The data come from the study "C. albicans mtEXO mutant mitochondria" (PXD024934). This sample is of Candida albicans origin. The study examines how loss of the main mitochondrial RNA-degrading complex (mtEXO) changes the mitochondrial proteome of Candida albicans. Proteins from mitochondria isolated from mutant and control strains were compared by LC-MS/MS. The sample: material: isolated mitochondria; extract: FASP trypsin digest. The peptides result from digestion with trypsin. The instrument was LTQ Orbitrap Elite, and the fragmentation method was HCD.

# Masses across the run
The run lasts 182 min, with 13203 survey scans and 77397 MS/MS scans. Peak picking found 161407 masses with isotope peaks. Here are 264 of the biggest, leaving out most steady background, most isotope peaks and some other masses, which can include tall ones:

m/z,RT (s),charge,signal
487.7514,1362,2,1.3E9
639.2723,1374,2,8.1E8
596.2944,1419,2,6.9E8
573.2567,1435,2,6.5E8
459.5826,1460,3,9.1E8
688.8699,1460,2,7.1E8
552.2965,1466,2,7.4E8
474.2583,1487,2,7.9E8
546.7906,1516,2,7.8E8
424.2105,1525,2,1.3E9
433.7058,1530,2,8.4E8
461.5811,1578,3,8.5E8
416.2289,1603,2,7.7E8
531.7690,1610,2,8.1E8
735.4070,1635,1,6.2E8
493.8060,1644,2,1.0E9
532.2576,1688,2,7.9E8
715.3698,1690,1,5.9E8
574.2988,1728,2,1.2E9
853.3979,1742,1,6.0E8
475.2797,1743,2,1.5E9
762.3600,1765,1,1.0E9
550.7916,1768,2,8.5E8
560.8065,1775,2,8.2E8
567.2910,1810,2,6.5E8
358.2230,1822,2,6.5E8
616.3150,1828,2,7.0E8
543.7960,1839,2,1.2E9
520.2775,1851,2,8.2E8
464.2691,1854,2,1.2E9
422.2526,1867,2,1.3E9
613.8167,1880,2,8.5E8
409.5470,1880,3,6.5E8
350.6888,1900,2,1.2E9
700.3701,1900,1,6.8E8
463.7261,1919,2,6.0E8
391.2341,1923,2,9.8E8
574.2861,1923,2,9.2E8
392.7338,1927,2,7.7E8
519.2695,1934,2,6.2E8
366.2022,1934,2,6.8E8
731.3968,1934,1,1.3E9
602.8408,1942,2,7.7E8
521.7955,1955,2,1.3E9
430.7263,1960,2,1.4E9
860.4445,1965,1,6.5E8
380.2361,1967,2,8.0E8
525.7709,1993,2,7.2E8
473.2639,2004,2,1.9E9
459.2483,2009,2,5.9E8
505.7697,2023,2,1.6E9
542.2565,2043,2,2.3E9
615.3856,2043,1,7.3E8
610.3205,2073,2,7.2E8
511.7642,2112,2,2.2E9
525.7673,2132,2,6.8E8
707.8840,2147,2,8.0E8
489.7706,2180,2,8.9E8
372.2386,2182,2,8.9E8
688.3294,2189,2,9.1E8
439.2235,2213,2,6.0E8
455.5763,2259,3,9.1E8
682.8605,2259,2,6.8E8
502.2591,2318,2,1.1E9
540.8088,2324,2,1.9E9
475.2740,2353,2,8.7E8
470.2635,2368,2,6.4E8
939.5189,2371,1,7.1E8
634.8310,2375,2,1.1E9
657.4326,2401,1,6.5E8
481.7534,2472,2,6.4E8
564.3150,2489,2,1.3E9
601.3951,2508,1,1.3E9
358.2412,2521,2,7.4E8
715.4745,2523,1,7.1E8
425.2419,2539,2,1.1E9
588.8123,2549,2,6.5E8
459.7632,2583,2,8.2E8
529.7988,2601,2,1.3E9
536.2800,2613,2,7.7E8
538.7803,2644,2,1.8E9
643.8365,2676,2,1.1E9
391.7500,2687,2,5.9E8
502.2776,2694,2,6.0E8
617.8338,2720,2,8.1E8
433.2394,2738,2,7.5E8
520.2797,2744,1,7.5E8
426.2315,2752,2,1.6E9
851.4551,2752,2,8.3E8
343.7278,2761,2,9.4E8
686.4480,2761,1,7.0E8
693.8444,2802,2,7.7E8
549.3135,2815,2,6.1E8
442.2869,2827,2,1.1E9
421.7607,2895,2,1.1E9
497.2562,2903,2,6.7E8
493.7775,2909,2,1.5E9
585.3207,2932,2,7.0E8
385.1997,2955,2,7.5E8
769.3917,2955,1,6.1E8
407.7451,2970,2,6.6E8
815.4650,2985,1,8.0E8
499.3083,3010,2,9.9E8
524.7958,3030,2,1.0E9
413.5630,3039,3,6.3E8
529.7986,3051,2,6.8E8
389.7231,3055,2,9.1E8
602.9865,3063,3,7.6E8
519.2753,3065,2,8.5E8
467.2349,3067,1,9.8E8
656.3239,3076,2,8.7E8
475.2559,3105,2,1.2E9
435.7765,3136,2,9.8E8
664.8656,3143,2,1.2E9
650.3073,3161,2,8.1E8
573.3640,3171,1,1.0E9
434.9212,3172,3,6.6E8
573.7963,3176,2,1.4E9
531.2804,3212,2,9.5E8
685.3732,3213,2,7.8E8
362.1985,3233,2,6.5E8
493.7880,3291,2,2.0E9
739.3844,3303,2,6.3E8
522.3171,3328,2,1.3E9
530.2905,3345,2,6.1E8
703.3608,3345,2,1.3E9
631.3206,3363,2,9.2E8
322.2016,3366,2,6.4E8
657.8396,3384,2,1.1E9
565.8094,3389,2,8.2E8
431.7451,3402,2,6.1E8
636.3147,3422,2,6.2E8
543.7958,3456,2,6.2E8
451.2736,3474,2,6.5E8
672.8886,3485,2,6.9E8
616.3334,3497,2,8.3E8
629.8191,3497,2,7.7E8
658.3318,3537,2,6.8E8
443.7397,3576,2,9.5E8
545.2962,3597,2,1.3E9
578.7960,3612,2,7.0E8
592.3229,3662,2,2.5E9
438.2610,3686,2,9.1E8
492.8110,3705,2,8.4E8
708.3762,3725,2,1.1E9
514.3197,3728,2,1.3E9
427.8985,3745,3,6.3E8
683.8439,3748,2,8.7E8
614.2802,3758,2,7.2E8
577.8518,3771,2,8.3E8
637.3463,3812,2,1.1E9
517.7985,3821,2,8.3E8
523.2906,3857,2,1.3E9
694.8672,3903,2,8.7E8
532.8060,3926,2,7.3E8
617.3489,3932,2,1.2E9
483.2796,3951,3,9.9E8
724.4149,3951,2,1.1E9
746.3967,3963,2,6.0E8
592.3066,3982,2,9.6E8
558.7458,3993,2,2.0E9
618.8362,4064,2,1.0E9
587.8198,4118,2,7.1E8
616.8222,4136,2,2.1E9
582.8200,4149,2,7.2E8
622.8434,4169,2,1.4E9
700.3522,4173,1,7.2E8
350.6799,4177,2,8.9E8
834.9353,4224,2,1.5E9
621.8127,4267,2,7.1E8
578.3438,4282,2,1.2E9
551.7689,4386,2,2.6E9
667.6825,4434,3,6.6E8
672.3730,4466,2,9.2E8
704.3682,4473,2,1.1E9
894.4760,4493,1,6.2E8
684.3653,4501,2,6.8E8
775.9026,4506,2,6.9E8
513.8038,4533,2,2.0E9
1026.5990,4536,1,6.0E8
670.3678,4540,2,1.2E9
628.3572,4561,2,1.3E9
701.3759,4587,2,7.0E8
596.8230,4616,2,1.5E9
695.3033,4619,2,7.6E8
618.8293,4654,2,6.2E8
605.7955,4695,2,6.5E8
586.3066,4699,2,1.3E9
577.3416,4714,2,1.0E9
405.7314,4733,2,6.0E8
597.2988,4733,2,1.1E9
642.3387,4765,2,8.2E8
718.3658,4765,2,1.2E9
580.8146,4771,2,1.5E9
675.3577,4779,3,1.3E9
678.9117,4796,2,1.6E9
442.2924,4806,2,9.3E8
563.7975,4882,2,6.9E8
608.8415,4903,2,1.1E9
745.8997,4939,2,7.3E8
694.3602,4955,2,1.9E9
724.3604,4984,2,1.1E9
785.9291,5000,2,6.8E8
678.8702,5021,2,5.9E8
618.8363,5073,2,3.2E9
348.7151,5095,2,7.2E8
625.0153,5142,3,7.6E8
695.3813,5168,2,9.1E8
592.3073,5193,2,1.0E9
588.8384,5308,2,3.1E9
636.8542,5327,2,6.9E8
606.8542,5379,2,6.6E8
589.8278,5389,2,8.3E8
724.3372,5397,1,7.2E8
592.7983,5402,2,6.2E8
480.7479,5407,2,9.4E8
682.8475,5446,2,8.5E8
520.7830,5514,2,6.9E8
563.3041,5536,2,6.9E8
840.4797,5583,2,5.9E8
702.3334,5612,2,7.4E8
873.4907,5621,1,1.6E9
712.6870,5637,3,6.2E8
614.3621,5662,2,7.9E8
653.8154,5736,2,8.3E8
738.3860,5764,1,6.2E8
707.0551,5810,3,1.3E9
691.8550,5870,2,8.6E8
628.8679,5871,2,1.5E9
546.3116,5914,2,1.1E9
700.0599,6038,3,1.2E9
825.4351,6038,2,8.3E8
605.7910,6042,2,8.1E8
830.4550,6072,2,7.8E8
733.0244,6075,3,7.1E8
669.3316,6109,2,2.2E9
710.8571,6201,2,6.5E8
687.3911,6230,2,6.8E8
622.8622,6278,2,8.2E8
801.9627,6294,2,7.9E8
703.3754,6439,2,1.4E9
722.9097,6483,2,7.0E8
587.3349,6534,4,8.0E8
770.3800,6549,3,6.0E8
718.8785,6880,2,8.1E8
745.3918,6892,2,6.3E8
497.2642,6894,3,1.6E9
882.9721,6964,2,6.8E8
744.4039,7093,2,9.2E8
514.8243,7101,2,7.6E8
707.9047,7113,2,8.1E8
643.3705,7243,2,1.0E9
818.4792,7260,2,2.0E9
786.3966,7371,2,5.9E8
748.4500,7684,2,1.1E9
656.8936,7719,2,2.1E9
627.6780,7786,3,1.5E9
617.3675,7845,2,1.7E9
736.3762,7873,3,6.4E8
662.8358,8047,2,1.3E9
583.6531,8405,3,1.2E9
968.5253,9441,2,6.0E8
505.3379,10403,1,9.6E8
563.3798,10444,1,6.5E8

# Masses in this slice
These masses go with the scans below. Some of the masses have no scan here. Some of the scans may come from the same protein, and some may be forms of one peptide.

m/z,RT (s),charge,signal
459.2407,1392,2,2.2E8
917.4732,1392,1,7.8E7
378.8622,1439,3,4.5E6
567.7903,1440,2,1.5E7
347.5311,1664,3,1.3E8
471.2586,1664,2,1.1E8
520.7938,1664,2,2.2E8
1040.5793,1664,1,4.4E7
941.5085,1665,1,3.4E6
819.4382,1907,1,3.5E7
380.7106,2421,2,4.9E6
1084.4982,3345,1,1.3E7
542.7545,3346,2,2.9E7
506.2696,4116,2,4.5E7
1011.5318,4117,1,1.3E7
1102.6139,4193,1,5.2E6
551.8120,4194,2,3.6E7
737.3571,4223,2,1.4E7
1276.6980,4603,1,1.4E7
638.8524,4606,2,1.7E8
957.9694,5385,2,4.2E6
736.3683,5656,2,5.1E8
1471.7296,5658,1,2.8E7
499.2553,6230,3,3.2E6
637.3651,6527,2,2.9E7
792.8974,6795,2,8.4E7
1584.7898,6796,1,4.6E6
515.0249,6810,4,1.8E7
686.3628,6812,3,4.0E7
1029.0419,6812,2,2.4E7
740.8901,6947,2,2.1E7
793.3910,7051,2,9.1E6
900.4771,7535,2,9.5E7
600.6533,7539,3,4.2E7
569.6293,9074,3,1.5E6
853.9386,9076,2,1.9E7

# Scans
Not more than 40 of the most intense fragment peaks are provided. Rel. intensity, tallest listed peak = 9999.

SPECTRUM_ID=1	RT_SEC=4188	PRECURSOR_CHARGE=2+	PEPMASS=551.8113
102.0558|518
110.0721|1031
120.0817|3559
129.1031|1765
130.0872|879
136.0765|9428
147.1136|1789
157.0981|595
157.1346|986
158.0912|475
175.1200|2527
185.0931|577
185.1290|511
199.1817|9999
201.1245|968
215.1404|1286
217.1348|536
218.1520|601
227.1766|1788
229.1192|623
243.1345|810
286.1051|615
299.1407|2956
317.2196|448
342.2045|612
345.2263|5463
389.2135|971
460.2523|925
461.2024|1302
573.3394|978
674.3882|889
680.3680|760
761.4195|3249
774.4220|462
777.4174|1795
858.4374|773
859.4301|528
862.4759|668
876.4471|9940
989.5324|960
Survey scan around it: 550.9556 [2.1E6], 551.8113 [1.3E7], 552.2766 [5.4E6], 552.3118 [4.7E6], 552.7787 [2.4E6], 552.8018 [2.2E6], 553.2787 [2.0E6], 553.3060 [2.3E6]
Call: LIDSTIDGIR
Match confidence: 99%
Protein: Mitochondrial import inner membrane translocase subunit TIM23 (TIM23, Q59YG5)
Ions assigned: [(175.1200, "y1 +R"), (345.2263, "y3 +GI"), (460.2523, "y4 +D"), (573.3394, "y5 +I"), (674.3882, "y6 +T"), (761.4195, "y7 +S"), (876.4471, "y8 +D"), (989.5324, "y9 +I"), (227.1766, "b2 +LI"), (342.2045, "b3 +D"), (158.0912, "y1-NH3"), (858.4374, "y8-H2O"), (199.1817, "a2"), (201.1245, "ID-CO internal"), (215.1404, "TI internal"), (229.1192, "ID internal")]

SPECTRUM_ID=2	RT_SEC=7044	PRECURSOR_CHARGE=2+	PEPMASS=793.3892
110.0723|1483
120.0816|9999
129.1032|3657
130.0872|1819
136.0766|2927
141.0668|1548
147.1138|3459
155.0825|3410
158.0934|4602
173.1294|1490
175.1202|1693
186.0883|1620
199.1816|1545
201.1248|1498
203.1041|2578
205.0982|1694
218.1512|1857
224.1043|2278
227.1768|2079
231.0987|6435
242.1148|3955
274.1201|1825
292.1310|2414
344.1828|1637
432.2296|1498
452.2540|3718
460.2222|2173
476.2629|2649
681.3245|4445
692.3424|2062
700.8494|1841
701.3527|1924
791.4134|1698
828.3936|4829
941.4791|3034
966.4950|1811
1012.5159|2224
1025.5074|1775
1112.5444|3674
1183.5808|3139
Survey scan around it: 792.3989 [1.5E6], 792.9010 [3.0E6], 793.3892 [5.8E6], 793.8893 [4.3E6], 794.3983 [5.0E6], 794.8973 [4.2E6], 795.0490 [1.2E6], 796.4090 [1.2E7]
Call: NAPGSFALFGGN[+0.9840]SFAK
Match confidence: 98%
Protein: Mitochondrial thiamine pyrophosphate carrier 1 (YHM1, A0A1D8PPR4)
Ions assigned: [(147.1138, "y1 +K"), (218.1512, "y2 +A"), (452.2540, "y4 +SF"), (681.3245, "y7 +GGN[+0.9840]"), (828.3936, "y8 +F"), (941.4791, "y9 +L"), (1012.5159, "y10 +A"), (700.8494, "y14^2+"), (186.0883, "b2 +NA"), (129.1032, "y1-H2O"), (130.0872, "y1-NH3"), (201.1248, "y2-NH3"), (692.3424, "y14-NH3^2+"), (158.0934, "a2"), (155.0825, "PG internal"), (205.0982, "FG internal"), (224.1043, "PGS-H2O internal"), (242.1148, "PGS internal"), (274.1201, "GSF-H2O internal"), (292.1310, "GSF internal"), (460.2222, "PGSFA internal"), (120.0816, "imm(F)"), (701.3527, "y14^2+ M+1")]

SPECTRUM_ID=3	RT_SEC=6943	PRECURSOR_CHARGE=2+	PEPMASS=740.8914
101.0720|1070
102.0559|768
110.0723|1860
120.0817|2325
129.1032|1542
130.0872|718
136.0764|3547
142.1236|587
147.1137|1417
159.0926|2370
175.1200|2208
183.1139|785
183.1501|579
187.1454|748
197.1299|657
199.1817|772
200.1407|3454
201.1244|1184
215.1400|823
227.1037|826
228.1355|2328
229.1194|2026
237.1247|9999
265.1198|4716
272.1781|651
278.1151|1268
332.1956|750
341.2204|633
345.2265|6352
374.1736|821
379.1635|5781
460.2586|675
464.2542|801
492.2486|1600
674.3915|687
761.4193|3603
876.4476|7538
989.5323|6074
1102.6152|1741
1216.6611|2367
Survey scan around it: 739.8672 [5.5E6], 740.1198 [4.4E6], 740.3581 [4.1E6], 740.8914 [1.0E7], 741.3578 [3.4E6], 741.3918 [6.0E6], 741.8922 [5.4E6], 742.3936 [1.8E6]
Against scan 1, this peptide measures about 378.16 Da heavier. The peaks in common include that scan's y1, y3, y4, y6, y7, y8 and y9.
Call: TYNLIDSTIDGIR
Match confidence: 99%
Protein: Mitochondrial import inner membrane translocase subunit TIM23 (TIM23, Q59YG5)
Ions assigned: [(175.1200, "y1 +R"), (345.2265, "y3 +GI"), (460.2586, "y4 +D"), (674.3915, "y6 +TI"), (761.4193, "y7 +S"), (876.4476, "y8 +D"), (989.5323, "y9 +I"), (1102.6152, "y10 +L"), (1216.6611, "y11 +N"), (265.1198, "b2 +TY"), (379.1635, "b3 +N"), (492.2486, "b4 +L"), (237.1247, "a2"), (464.2542, "a4"), (187.1454, "TI-CO internal"), (197.1299, "TI-H2O internal"), (200.1407, "NL-CO internal"), (201.1244, "ID-CO internal"), (215.1400, "TI internal"), (228.1355, "NL internal"), (229.1194, "ID internal"), (278.1151, "YN internal"), (341.2204, "NLI internal"), (136.0764, "imm(Y)")]

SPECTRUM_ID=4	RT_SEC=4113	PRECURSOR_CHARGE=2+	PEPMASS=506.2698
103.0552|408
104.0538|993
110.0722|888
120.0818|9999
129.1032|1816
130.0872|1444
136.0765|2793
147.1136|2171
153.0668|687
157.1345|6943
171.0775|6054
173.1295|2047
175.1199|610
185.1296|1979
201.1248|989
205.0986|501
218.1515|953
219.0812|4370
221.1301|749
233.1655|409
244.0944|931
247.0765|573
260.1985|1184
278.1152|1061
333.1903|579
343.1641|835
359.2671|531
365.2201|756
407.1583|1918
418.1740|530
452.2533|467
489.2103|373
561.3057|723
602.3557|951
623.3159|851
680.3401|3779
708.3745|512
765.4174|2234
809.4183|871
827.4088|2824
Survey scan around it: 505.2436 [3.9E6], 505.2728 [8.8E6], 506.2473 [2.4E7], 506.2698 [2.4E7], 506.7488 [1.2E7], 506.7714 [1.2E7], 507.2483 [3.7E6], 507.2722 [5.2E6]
Relative to scan 2, the neutral mass is about 574.24 Da lighter. The peaks in common include that scan's y1, y2 and y4.
Call: ALFGGNSFAK
Match confidence: 99%
Protein: Mitochondrial thiamine pyrophosphate carrier 1 (YHM1, A0A1D8PPR4)
Ions assigned: [(147.1136, "y1 +K"), (218.1515, "y2 +A"), (365.2201, "y3 +F"), (452.2533, "y4 +S"), (623.3159, "y6 +GN"), (680.3401, "y7 +G"), (827.4088, "y8 +F"), (185.1296, "b2 +AL"), (129.1032, "y1-H2O"), (130.0872, "y1-NH3"), (201.1248, "y2-NH3"), (157.1345, "a2"), (205.0986, "FG internal"), (120.0818, "imm(F)")]

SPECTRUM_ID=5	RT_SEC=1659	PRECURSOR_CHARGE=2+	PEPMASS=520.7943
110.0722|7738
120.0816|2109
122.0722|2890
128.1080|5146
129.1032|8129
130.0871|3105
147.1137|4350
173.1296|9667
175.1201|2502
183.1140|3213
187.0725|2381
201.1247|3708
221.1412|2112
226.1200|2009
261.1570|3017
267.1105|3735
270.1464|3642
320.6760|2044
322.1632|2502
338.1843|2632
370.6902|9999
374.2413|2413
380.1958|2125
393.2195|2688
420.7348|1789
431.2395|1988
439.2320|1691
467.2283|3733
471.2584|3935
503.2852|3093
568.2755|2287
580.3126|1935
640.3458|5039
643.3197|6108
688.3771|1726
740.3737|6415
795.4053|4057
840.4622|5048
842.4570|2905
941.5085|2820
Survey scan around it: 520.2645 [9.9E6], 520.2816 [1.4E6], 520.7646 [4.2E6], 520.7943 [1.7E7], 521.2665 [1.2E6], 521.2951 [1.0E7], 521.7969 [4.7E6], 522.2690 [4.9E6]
Call: VTSLHELNK
Match confidence: 99%
Protein: Mitochondrial thiamine pyrophosphate carrier 1 (YHM1, A0A1D8PPR4)
Ions assigned: [(147.1137, "y1 +K"), (261.1570, "y2 +N"), (374.2413, "y3 +L"), (503.2852, "y4 +E"), (640.3458, "y5 +H"), (320.6760, "y5^2+"), (840.4622, "y7 +SL"), (420.7348, "y7^2+"), (941.5085, "y8 +T"), (471.2584, "y8^2+"), (201.1247, "b2 +VT"), (129.1032, "y1-H2O"), (130.0871, "y1-NH3"), (183.1140, "b2-H2O"), (270.1464, "b3-H2O"), (173.1296, "a2"), (267.1105, "HE internal"), (338.1843, "SLH internal"), (380.1958, "LHE internal"), (439.2320, "TSLH internal"), (467.2283, "SLHE internal"), (110.0722, "imm(H)")]

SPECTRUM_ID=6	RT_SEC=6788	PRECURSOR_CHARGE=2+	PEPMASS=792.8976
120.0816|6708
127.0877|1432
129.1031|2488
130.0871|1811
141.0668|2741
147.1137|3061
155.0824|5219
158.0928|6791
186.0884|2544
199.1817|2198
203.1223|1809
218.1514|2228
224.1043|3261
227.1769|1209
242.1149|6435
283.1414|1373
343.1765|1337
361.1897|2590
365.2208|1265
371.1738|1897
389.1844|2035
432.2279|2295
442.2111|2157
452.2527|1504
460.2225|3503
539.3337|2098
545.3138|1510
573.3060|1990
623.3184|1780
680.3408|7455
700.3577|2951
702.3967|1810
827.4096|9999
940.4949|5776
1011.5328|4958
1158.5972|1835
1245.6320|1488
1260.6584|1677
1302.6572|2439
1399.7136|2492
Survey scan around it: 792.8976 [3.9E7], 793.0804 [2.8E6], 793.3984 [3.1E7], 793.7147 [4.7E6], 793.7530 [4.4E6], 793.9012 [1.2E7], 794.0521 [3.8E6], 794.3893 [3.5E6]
Compared with scan 2, this peptide measures about 0.98 Da lighter. Shared peaks include that scan's b2, y1, y2 and y4. Moved by the same mass, divided by the ion's charge: that scan's y7 to 680.3408, y8 to 827.4096, y9 to 940.4949, y10 to 1011.5328, y14^2+ to 700.3577.
Call: NAPGSFALFGGNSFAK
Match confidence: 99%
Protein: Mitochondrial thiamine pyrophosphate carrier 1 (YHM1, A0A1D8PPR4)
Ions assigned: [(147.1137, "y1 +K"), (218.1514, "y2 +A"), (365.2208, "y3 +F"), (452.2527, "y4 +S"), (623.3184, "y6 +GN"), (680.3408, "y7 +G"), (827.4096, "y8 +F"), (940.4949, "y9 +L"), (1011.5328, "y10 +A"), (1158.5972, "y11 +F"), (1245.6320, "y12 +S"), (1302.6572, "y13 +G"), (1399.7136, "y14 +P"), (700.3577, "y14^2+"), (186.0884, "b2 +NA"), (283.1414, "b3 +P"), (129.1031, "y1-H2O"), (130.0871, "y1-NH3"), (158.0928, "a2"), (127.0877, "PG-CO internal"), (155.0824, "PG internal"), (224.1043, "PGS-H2O internal"), (242.1149, "PGS internal"), (389.1844, "PGSF internal"), (460.2225, "PGSFA internal"), (573.3060, "PGSFAL internal"), (120.0816, "imm(F)")]

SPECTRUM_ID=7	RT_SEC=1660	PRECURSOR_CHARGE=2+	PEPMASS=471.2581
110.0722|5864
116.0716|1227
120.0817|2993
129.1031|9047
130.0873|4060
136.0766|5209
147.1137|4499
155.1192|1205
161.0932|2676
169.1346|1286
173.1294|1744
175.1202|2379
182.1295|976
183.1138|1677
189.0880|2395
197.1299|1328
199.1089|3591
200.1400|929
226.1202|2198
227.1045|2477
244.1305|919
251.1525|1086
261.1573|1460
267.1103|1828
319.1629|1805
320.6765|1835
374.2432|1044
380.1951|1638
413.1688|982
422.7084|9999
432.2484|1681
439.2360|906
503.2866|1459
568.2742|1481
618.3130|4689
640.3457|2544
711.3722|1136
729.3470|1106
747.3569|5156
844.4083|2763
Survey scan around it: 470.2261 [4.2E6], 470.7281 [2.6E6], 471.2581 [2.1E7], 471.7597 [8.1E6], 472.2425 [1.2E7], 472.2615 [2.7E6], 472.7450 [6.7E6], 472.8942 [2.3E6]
Relative to scan 5, the neutral mass is about 99.07 Da lighter. The two peak together, so the shorter may have broken off the longer in the ion source. The peaks in common include scan 5's y1, y2, y3, y4, y5 and y5^2+.
Call: TSLHELNK
Match confidence: 99%
Protein: Mitochondrial thiamine pyrophosphate carrier 1 (YHM1, A0A1D8PPR4)
Ions assigned: [(147.1137, "y1 +K"), (261.1573, "y2 +N"), (374.2432, "y3 +L"), (503.2866, "y4 +E"), (640.3457, "y5 +H"), (320.6765, "y5^2+"), (189.0880, "b2 +TS"), (439.2360, "b4 +LH"), (568.2742, "b5 +E"), (129.1031, "y1-H2O"), (130.0873, "y1-NH3"), (244.1305, "y2-NH3"), (161.0932, "a2"), (380.1951, "LHE internal"), (110.0722, "imm(H)")]

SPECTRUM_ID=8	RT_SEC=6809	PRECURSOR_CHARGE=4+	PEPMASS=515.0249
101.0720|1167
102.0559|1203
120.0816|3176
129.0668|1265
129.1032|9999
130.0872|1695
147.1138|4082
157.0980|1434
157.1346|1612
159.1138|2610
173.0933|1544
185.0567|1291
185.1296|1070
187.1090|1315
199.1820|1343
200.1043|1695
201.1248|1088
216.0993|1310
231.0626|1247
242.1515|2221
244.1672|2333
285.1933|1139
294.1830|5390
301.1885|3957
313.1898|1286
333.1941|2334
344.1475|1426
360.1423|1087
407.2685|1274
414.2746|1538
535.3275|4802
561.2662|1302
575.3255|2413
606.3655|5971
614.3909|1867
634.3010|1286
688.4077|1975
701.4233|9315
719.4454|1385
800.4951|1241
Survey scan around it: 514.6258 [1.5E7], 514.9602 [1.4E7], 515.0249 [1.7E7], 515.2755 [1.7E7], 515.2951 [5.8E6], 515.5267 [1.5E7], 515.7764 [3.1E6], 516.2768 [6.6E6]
Call: EKHDDLNSVTAGALAGALFK
Match confidence: 90%
Protein: Mitochondrial import inner membrane translocase subunit TIM23 (TIM23, Q59YG5)
Ions assigned: [(147.1138, "y1 +K"), (294.1830, "y2 +F"), (407.2685, "y3 +L"), (535.3275, "y5 +GA"), (606.3655, "y6 +A"), (719.4454, "y7 +L"), (634.3010, "b12^2+"), (129.1032, "y1-H2O"), (130.0872, "y1-NH3"), (561.2662, "b10-H2O^2+"), (102.0559, "a1"), (200.1043, "AGA internal"), (242.1515, "GAL internal"), (313.1898, "AGAL internal"), (344.1475, "DDL internal"), (120.0816, "imm(F)")]
Another precursor seems to contribute: GVNTLADAVSVTLGPK (3+), giving b2 157.0980, y2 244.1672, y3 301.1885, y4 414.2746, y6 614.3909, y7 701.4233, y8 800.4951

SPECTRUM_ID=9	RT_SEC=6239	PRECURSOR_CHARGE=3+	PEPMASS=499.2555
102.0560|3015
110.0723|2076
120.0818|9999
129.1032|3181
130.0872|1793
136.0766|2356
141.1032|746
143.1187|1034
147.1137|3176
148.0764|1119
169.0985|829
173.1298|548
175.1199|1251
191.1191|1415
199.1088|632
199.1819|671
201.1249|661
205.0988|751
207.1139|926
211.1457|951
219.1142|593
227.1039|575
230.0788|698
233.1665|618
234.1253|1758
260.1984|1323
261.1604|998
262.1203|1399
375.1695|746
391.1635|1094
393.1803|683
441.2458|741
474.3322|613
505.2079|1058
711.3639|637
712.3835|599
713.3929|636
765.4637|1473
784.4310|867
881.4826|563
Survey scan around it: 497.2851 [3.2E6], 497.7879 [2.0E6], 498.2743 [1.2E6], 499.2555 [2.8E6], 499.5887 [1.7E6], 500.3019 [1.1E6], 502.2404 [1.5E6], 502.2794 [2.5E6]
Call: NFENPESGFTILK
Match confidence: 99%
Protein: Mitochondrial thiamine pyrophosphate carrier 1 (YHM1, A0A1D8PPR4)
Ions assigned: [(147.1137, "y1 +K"), (260.1984, "y2 +L"), (474.3322, "y4 +TI"), (262.1203, "b2 +NF"), (391.1635, "b3 +E"), (505.2079, "b4 +N"), (129.1032, "y1-H2O"), (130.0872, "y1-NH3"), (234.1253, "a2"), (199.1088, "PE-CO internal"), (205.0988, "GF internal"), (227.1039, "PE internal"), (393.1803, "SGFT internal"), (102.0560, "imm(E)"), (120.0818, "imm(F)")]

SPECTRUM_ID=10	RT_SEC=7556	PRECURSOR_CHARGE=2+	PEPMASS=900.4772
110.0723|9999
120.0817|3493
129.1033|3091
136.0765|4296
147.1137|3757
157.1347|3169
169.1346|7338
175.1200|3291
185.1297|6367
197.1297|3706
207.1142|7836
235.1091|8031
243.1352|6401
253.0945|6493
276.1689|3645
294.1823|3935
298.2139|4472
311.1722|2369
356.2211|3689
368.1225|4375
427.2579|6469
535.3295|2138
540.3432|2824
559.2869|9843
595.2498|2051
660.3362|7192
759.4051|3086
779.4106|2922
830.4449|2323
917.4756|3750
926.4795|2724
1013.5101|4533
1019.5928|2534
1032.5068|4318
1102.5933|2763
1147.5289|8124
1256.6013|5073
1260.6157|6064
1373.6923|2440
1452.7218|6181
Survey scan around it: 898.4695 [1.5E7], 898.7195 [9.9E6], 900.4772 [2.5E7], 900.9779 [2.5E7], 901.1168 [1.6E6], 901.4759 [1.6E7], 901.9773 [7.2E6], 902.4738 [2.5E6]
Compared with scan 8, this peptide measures about 257.13 Da lighter. The peaks in common include scan 8's y1, y2 and y5.
Call: HDDLNSVTAGALAGALFK
Match confidence: 90%
Protein: Mitochondrial import inner membrane translocase subunit TIM23 (TIM23, Q59YG5)
Ions assigned: [(147.1137, "y1 +K"), (294.1823, "y2 +F"), (535.3295, "y5 +GAL"), (1019.5928, "y11"), (253.0945, "b2 +HD"), (368.1225, "b3 +D"), (595.2498, "b5 +LN"), (129.1033, "y1-H2O"), (110.0723, "imm(H)"), (120.0817, "imm(F)")]
Another precursor seems to contribute: ALLELLDDSAVTPGETR (2+), giving y1 175.1200, b2 185.1297, y2 276.1689, b3 298.2139, b4 427.2579, b5 540.3432, y5 559.2869, y6 660.3362, y7 759.4051, y8 830.4449, y9 917.4756, y10 1032.5068, y11 1147.5289, y12 1260.6157, y13 1373.6923

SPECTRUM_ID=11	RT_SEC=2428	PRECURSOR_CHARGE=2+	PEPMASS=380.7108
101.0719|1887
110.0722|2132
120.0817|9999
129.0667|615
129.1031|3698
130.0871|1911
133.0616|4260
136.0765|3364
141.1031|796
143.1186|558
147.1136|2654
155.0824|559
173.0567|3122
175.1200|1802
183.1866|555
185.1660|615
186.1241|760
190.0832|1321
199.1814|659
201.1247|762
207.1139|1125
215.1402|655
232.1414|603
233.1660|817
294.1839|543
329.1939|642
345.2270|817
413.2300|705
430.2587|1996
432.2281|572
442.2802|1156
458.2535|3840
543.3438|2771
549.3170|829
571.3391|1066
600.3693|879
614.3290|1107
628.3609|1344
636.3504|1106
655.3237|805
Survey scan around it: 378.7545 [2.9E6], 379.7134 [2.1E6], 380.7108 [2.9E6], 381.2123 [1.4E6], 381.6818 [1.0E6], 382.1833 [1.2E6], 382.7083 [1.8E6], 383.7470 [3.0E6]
Call: RGPFLGN
Match confidence: 80%
Protein: Mitochondrial import inner membrane translocase subunit TIM23 (TIM23, Q59YG5), if the peptide is right
Ions assigned: [(133.0616, "y1 +N"), (190.0832, "y2 +G"), (458.2535, "b4"), (571.3391, "b5 +L"), (628.3609, "b6 +G"), (173.0567, "y2-NH3"), (432.2281, "y4-H2O"), (430.2587, "a4"), (543.3438, "a5"), (600.3693, "a6"), (120.0817, "imm(F)")]

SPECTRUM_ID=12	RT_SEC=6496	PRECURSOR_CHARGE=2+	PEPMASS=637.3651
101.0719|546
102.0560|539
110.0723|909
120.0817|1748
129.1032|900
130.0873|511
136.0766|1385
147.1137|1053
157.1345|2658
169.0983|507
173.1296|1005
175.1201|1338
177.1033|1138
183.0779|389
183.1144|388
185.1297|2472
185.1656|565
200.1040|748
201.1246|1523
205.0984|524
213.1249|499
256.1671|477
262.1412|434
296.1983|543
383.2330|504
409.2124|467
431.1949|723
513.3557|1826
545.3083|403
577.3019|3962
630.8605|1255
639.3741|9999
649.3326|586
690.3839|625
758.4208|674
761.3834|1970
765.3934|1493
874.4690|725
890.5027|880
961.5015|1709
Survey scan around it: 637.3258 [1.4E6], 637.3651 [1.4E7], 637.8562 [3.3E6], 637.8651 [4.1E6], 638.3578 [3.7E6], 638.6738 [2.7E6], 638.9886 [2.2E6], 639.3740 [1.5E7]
Call: ALAQSLIPAFDK
Match confidence: 99%
Protein: Mitochondrial thiamine pyrophosphate carrier 1 (YHM1, A0A1D8PPR4)
Ions assigned: [(147.1137, "y1 +K"), (262.1412, "y2 +D"), (409.2124, "y3 +F"), (577.3019, "y5 +PA"), (690.3839, "y6 +I"), (890.5027, "y8 +SL"), (545.3083, "y10^2+ +AQ"), (185.1297, "b2 +AL"), (256.1671, "b3 +A"), (129.1032, "y1-H2O"), (130.0873, "y1-NH3"), (157.1345, "a2"), (431.1949, "PAFD internal"), (101.0719, "imm(Q)"), (120.0817, "imm(F)")]

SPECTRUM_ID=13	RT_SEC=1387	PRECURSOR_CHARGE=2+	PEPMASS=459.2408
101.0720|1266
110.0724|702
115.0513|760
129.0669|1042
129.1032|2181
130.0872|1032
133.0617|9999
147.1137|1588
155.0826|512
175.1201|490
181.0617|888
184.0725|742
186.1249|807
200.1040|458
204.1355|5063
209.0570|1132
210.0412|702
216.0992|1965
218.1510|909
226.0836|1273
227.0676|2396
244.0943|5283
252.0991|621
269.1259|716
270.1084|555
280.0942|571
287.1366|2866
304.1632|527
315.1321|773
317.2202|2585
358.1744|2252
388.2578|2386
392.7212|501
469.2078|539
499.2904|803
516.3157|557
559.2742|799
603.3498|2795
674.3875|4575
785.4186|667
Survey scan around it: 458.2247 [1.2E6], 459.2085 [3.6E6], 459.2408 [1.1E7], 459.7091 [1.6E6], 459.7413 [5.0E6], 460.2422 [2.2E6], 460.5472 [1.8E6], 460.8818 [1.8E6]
Call: DQASQALGK
Match confidence: 99%
Protein: Mitochondrial thiamine pyrophosphate carrier 1 (YHM1, A0A1D8PPR4)
Ions assigned: [(147.1137, "y1 +K"), (204.1355, "y2 +G"), (317.2202, "y3 +L"), (388.2578, "y4 +A"), (516.3157, "y5 +Q"), (603.3498, "y6 +S"), (674.3875, "y7 +A"), (244.0943, "b2 +DQ"), (315.1321, "b3 +A"), (129.1032, "y1-H2O"), (130.0872, "y1-NH3"), (186.1249, "y2-H2O"), (499.2904, "y5-NH3"), (785.4186, "y8-NH3"), (392.7212, "y8-H2O^2+"), (226.0836, "b2-H2O"), (227.0676, "b2-NH3"), (216.0992, "a2"), (287.1366, "a3"), (200.1040, "QA internal"), (358.1744, "ASQA internal"), (101.0720, "imm(Q)")]

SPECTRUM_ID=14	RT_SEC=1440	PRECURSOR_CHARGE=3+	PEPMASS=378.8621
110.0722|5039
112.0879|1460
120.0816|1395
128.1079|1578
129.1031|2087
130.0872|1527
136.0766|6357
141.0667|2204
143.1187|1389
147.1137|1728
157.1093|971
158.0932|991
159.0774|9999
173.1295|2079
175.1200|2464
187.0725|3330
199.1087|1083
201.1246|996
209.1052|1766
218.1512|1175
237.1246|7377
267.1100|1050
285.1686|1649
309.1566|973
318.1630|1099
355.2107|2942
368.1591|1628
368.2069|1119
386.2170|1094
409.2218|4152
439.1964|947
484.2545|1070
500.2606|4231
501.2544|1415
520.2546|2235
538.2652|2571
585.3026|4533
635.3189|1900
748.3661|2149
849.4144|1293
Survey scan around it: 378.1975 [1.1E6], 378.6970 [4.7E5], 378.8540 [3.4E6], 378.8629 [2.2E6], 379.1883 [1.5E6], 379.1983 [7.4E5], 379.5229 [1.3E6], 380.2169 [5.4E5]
Call: RQTNPESFR
Match confidence: 99%
Protein: Mitochondrial thiamine pyrophosphate carrier 1 (YHM1, A0A1D8PPR4)
Ions assigned: [(175.1200, "y1 +R"), (409.2218, "y3 +SF"), (538.2652, "y4 +E"), (635.3189, "y5 +P"), (318.1630, "y5^2+"), (285.1686, "b2 +RQ"), (386.2170, "b3 +T"), (500.2606, "b4 +N"), (157.1093, "y1-H2O"), (158.0932, "y1-NH3"), (520.2546, "y4-H2O"), (309.1566, "y5-H2O^2+"), (368.2069, "b3-H2O"), (112.0879, "imm(R-NH3)"), (120.0816, "imm(F)")]
Another precursor seems to contribute: DAVTYTEHAK (3+), giving y1 147.1137, b2 187.0725, y2 218.1512, y3 355.2107, y4 484.2545, y5 585.3026, y6 748.3661, y7 849.4144

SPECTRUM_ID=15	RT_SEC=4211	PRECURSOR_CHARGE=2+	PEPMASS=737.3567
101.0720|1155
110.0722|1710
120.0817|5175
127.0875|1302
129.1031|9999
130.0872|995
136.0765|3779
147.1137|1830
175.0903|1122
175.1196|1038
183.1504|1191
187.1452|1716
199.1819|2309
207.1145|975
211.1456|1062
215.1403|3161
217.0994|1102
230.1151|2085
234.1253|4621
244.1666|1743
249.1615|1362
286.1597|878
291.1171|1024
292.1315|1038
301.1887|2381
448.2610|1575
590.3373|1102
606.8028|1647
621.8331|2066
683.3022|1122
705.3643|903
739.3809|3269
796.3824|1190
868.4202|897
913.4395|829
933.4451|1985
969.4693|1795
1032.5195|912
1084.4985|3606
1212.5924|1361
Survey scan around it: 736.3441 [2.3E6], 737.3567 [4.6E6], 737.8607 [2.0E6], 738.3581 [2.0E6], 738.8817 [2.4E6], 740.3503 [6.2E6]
Call: NFKDTYDAAFGPK
Match confidence: 99%
Protein: Mitochondrial thiamine pyrophosphate carrier 1 (YHM1, A0A1D8PPR4)
Ions assigned: [(147.1137, "y1 +K"), (244.1666, "y2 +P"), (301.1887, "y3 +G"), (448.2610, "y4 +F"), (590.3373, "y6 +AA"), (705.3643, "y7 +D"), (868.4202, "y8 +Y"), (969.4693, "y9 +T"), (1084.4985, "y10 +D"), (1212.5924, "y11 +K"), (606.8028, "y11^2+"), (129.1031, "y1-H2O"), (130.0872, "y1-NH3"), (234.1253, "a2"), (120.0817, "imm(F)"), (136.0765, "imm(Y)")]

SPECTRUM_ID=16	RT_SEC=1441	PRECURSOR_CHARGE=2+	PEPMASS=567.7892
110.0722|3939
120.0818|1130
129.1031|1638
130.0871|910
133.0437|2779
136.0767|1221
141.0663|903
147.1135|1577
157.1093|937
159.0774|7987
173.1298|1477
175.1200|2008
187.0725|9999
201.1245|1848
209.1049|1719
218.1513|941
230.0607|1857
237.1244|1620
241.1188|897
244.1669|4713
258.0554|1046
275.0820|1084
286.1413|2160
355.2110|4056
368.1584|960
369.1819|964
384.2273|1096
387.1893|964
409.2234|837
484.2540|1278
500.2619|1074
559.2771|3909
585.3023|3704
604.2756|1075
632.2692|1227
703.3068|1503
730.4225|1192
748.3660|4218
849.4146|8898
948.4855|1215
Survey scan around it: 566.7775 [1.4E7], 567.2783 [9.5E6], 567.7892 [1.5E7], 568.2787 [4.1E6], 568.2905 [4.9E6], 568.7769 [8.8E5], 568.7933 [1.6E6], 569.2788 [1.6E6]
Same neutral mass as scan 14, in a different charge state and at about the same time. The peaks in common include that scan's b4, y1 and y3.
Call: RQTNPESFR
Match confidence: 90%
Protein: Mitochondrial thiamine pyrophosphate carrier 1 (YHM1, A0A1D8PPR4)
Ions assigned: [(175.1200, "y1 +R"), (409.2234, "y3 +SF"), (500.2619, "b4"), (157.1093, "y1-H2O"), (369.1819, "b3-NH3"), (559.2771, "p-NH3^2+"), (120.0818, "imm(F)")]
Another precursor seems to contribute: DAVTYTEHAK (2+), giving y1 147.1135, b2 187.0725, y2 218.1513, b3 286.1413, y3 355.2110, b4 387.1893, y4 484.2540, y5 585.3023, y6 748.3660, y7 849.4146

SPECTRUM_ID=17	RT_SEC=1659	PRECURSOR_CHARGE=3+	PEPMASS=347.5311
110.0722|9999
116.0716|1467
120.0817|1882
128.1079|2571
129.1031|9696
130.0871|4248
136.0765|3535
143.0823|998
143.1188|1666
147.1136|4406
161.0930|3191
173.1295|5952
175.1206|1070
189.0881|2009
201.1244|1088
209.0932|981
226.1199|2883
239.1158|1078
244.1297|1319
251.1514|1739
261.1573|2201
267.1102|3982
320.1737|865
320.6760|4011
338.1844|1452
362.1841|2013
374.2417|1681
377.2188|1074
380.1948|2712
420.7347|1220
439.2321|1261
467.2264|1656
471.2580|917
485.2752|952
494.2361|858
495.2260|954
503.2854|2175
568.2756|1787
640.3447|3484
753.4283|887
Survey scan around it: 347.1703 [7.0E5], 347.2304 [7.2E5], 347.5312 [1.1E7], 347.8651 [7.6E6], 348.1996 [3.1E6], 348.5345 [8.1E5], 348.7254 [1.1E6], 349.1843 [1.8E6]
The same neutral mass as scan 5, at another charge and at about the same time. The peaks in common include scan 5's y1, y2, y3, y4, y5, y5^2+, y7^2+ and y8^2+.
Call: VTSLHELNK
Match confidence: 99%
Protein: Mitochondrial thiamine pyrophosphate carrier 1 (YHM1, A0A1D8PPR4)
Ions assigned: [(147.1136, "y1 +K"), (261.1573, "y2 +N"), (374.2417, "y3 +L"), (503.2854, "y4 +E"), (640.3447, "y5 +H"), (320.6760, "y5^2+"), (753.4283, "y6 +L"), (377.2188, "y6^2+"), (420.7347, "y7^2+ +S"), (471.2580, "y8^2+ +T"), (201.1244, "b2 +VT"), (129.1031, "y1-H2O"), (130.0871, "y1-NH3"), (244.1297, "y2-NH3"), (485.2752, "y4-H2O"), (173.1295, "a2"), (161.0930, "TS-CO internal"), (189.0881, "TS internal"), (239.1158, "HE-CO internal"), (251.1514, "LH internal"), (267.1102, "HE internal"), (320.1737, "SLH-H2O internal"), (338.1844, "SLH internal"), (362.1841, "LHE-H2O internal"), (380.1948, "LHE internal"), (439.2321, "TSLH internal"), (467.2264, "SLHE internal"), (494.2361, "HELN internal"), (110.0722, "imm(H)")]

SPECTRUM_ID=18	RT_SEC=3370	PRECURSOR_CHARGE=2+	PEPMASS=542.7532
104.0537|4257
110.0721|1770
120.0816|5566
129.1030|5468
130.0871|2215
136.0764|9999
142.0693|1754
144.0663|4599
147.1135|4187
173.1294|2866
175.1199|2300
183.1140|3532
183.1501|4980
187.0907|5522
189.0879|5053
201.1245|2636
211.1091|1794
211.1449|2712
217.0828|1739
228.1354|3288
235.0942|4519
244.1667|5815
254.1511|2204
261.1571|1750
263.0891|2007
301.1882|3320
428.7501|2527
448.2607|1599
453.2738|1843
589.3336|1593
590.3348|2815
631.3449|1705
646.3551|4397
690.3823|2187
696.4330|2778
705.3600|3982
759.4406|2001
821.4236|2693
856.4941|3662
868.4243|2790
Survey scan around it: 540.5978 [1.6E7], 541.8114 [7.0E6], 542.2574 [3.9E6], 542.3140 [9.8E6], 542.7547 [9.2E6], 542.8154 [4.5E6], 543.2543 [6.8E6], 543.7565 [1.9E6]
Compared with scan 15, this peptide measures about 389.21 Da lighter. The peaks in common include that scan's y1, y2, y3, y4, y6, y7 and y8.
Call: DTYDAAFGPK
Match confidence: 99%
Protein: Mitochondrial thiamine pyrophosphate carrier 1 (YHM1, A0A1D8PPR4)
Ions assigned: [(147.1135, "y1 +K"), (244.1667, "y2 +P"), (301.1882, "y3 +G"), (448.2607, "y4 +F"), (590.3348, "y6 +AA"), (705.3600, "y7 +D"), (868.4243, "y8 +Y"), (217.0828, "b2 +DT"), (129.1030, "y1-H2O"), (130.0871, "y1-NH3"), (189.0879, "a2"), (120.0816, "imm(F)"), (136.0764, "imm(Y)")]
Another precursor seems to contribute: INPLGNTLNK (2+), giving b2 228.1354, y2 261.1571, y5 589.3336, y6 646.3551, y7 759.4406, y8 856.4941

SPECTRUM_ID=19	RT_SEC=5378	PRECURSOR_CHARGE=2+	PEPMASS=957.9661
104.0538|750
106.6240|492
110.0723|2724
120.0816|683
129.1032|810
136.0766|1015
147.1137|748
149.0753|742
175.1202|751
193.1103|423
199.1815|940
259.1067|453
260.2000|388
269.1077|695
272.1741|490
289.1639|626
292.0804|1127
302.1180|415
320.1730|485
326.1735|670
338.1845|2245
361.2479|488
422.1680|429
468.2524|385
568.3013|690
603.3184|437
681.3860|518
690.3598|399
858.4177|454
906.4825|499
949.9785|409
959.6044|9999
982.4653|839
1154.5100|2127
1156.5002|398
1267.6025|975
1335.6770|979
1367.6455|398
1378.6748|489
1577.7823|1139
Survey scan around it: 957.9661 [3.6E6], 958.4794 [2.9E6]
Call: LISGNYLGDYESSNIGGR
Match confidence: 90%
Protein: serine C-palmitoyltransferase (FOB64_004003, A0A8H6BVL9)
Ions assigned: [(175.1202, "y1 +R"), (289.1639, "y3 +GG"), (603.3184, "y6 +SNI"), (690.3598, "y7 +S"), (982.4653, "y9 +YE"), (1154.5100, "y11 +GD"), (1267.6025, "y12 +L"), (468.2524, "b5-NH3"), (199.1815, "a2"), (259.1067, "SGN internal"), (422.1680, "SGNY internal"), (136.0766, "imm(Y)")]

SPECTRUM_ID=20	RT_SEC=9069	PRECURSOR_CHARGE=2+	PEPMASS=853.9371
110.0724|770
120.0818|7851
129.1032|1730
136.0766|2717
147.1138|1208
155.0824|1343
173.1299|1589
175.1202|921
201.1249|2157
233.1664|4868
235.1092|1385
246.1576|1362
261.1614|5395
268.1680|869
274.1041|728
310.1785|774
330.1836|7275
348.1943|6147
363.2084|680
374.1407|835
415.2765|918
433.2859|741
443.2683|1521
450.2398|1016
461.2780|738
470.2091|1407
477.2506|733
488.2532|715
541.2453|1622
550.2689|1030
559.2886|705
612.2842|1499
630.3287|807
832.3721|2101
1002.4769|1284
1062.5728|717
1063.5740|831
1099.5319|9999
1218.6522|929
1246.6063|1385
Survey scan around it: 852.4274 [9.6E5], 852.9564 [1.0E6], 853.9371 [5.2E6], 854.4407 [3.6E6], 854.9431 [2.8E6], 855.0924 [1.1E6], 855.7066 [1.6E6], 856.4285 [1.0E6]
Call: LFSLFPGLGYAAC[+57.0215]YK
Match confidence: 99%
Protein: Mitochondrial thiamine pyrophosphate carrier 1 (YHM1, A0A1D8PPR4)
Ions assigned: [(147.1138, "y1 +K"), (310.1785, "y2 +Y"), (470.2091, "y3 +C[+57.0215]"), (541.2453, "y4 +A"), (612.2842, "y5 +A"), (832.3721, "y7 +GY"), (1002.4769, "y9 +GL"), (1099.5319, "y10 +P"), (550.2689, "y10^2+"), (1246.6063, "y11 +F"), (261.1614, "b2 +LF"), (348.1943, "b3 +S"), (461.2780, "b4 +L"), (129.1032, "y1-H2O"), (330.1836, "b3-H2O"), (443.2683, "b4-H2O"), (233.1664, "a2"), (433.2859, "a4"), (155.0824, "PG internal"), (173.1299, "SL-CO internal"), (201.1249, "SL internal"), (235.1092, "FS internal"), (268.1680, "PGL internal"), (488.2532, "PGLGY internal"), (559.2886, "PGLGYA internal"), (120.0818, "imm(F)"), (136.0766, "imm(Y)")]

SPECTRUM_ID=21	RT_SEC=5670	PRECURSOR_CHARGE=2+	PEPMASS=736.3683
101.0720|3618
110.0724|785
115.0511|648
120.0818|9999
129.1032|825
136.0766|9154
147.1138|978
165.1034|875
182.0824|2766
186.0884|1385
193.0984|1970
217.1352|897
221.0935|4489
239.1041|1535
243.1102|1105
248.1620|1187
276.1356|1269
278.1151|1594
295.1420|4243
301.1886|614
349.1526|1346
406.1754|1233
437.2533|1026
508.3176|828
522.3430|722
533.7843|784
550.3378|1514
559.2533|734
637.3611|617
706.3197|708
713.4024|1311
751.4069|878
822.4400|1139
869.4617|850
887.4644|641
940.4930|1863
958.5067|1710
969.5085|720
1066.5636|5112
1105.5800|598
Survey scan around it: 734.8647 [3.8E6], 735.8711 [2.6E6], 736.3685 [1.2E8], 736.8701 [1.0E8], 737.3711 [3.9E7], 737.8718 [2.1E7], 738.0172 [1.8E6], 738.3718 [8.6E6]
Call: YGGQPFANEFLTK
Match confidence: 99%
Protein: Mitochondrial thiamine pyrophosphate carrier 1 (YHM1, A0A1D8PPR4)
Ions assigned: [(147.1138, "y1 +K"), (248.1620, "y2 +T"), (508.3176, "y4 +FL"), (637.3611, "y5 +E"), (751.4069, "y6 +N"), (822.4400, "y7 +A"), (969.5085, "y8 +F"), (1066.5636, "y9 +P"), (533.7843, "y9^2+"), (221.0935, "b2 +YG"), (278.1151, "b3 +G"), (406.1754, "b4 +Q"), (129.1032, "y1-H2O"), (193.0984, "a2"), (115.0511, "GG internal"), (186.0884, "GQ internal"), (243.1102, "GGQ internal"), (559.2533, "PFANE internal"), (706.3197, "PFANEF internal"), (101.0720, "imm(Q)"), (120.0818, "imm(F)"), (136.0766, "imm(Y)")]

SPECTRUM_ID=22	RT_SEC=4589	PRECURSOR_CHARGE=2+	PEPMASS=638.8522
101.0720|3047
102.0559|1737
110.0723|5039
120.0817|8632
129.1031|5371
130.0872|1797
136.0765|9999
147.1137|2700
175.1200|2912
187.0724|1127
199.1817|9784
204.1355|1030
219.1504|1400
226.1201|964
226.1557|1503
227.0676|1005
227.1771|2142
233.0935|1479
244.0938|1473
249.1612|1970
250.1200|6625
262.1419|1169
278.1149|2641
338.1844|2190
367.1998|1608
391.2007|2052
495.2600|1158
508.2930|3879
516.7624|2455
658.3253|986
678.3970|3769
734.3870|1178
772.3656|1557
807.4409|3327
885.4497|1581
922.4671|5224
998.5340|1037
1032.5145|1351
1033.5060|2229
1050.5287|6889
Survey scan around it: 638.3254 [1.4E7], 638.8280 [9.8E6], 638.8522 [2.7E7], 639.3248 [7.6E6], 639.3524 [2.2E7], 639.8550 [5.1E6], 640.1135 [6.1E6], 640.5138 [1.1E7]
Call: IIQDEGLGLYR
Match confidence: 99%
Protein: Mitochondrial thiamine pyrophosphate carrier 1 (YHM1, A0A1D8PPR4)
Ions assigned: [(175.1200, "y1 +R"), (338.1844, "y2 +Y"), (508.2930, "y4 +GL"), (678.3970, "y6 +GL"), (807.4409, "y7 +E"), (922.4671, "y8 +D"), (1050.5287, "y9 +Q"), (227.1771, "b2 +II"), (1032.5145, "y9-H2O"), (1033.5060, "y9-NH3"), (516.7624, "y9-H2O^2+"), (199.1817, "a2"), (187.0724, "EG internal"), (244.0938, "QD internal"), (101.0720, "imm(Q)"), (102.0559, "imm(E)"), (136.0765, "imm(Y)")]
Another precursor seems to contribute: NYLINYGAYGK (2+), giving y1 147.1137, y2 204.1355, b2 278.1149, y3 367.1998, b3 391.2007, y5 495.2600, y6 658.3253, y7 772.3656, y8 885.4497, y9 998.5340

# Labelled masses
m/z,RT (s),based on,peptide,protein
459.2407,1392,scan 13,DQASQALGK,YHM1
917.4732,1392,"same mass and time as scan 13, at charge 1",DQASQALGK,YHM1
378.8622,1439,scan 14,RQTNPESFR,YHM1
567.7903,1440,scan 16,RQTNPESFR,YHM1
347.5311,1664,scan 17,VTSLHELNK,YHM1
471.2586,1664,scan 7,TSLHELNK,YHM1
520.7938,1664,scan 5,VTSLHELNK,YHM1
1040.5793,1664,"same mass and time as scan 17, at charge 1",VTSLHELNK,YHM1
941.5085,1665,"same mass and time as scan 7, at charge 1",TSLHELNK,YHM1
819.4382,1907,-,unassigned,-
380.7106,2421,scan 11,RGPFLGN (uncertain),"TIM23, if the peptide is right"
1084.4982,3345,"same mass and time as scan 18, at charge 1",DTYDAAFGPK,YHM1
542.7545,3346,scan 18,DTYDAAFGPK,YHM1
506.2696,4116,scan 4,ALFGGNSFAK,YHM1
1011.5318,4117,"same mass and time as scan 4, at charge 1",ALFGGNSFAK,YHM1
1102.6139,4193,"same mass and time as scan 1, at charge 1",LIDSTIDGIR,TIM23
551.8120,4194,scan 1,LIDSTIDGIR,TIM23
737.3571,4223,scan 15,NFKDTYDAAFGPK,YHM1
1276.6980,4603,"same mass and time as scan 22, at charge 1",IIQDEGLGLYR,YHM1
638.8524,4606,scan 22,IIQDEGLGLYR,YHM1
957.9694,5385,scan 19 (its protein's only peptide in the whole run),LISGNYLGDYESSNIGGR,serine C-palmitoyltransferase (A0A8H6BVL9) (rests on one peptide)
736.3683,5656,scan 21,YGGQPFANEFLTK,YHM1
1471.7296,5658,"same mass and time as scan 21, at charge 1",YGGQPFANEFLTK,YHM1
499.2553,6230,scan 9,NFENPESGFTILK,YHM1
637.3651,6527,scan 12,ALAQSLIPAFDK,YHM1
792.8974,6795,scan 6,NAPGSFALFGGNSFAK,YHM1
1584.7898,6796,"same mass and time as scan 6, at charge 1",NAPGSFALFGGNSFAK,YHM1
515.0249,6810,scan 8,EKHDDLNSVTAGALAGALFK,TIM23
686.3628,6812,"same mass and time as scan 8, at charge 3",EKHDDLNSVTAGALAGALFK,TIM23
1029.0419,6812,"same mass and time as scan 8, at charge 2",EKHDDLNSVTAGALAGALFK,TIM23
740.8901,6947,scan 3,TYNLIDSTIDGIR,TIM23
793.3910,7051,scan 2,NAPGSFALFGGN[+0.9840]SFAK,YHM1
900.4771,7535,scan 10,HDDLNSVTAGALAGALFK,TIM23
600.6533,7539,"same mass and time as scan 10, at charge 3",HDDLNSVTAGALAGALFK,TIM23
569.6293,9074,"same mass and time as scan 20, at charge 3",LFSLFPGLGYAAC[+57.0215]YK,YHM1
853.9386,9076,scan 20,LFSLFPGLGYAAC[+57.0215]YK,YHM1

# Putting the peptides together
- Scans 1, 3, 8 and 10: 4 peptides of Mitochondrial import inner membrane translocase subunit TIM23 (TIM23, Q59YG5). These scans cover residues 155-187 of its 218 residues. Scan 11 may belong here too.
- Scans 2, 4, 5, 6, 7, 9, 12, 13, 14, 15, 16, 17, 18, 20, 21 and 22: 13 peptides of Mitochondrial thiamine pyrophosphate carrier 1 (YHM1, A0A1D8PPR4). These scans cover residues 50-58, 63-71, 73-87, 95-120, 151-159, 166-176, 185-200, 246-258 and 289-300 of its 304 residues.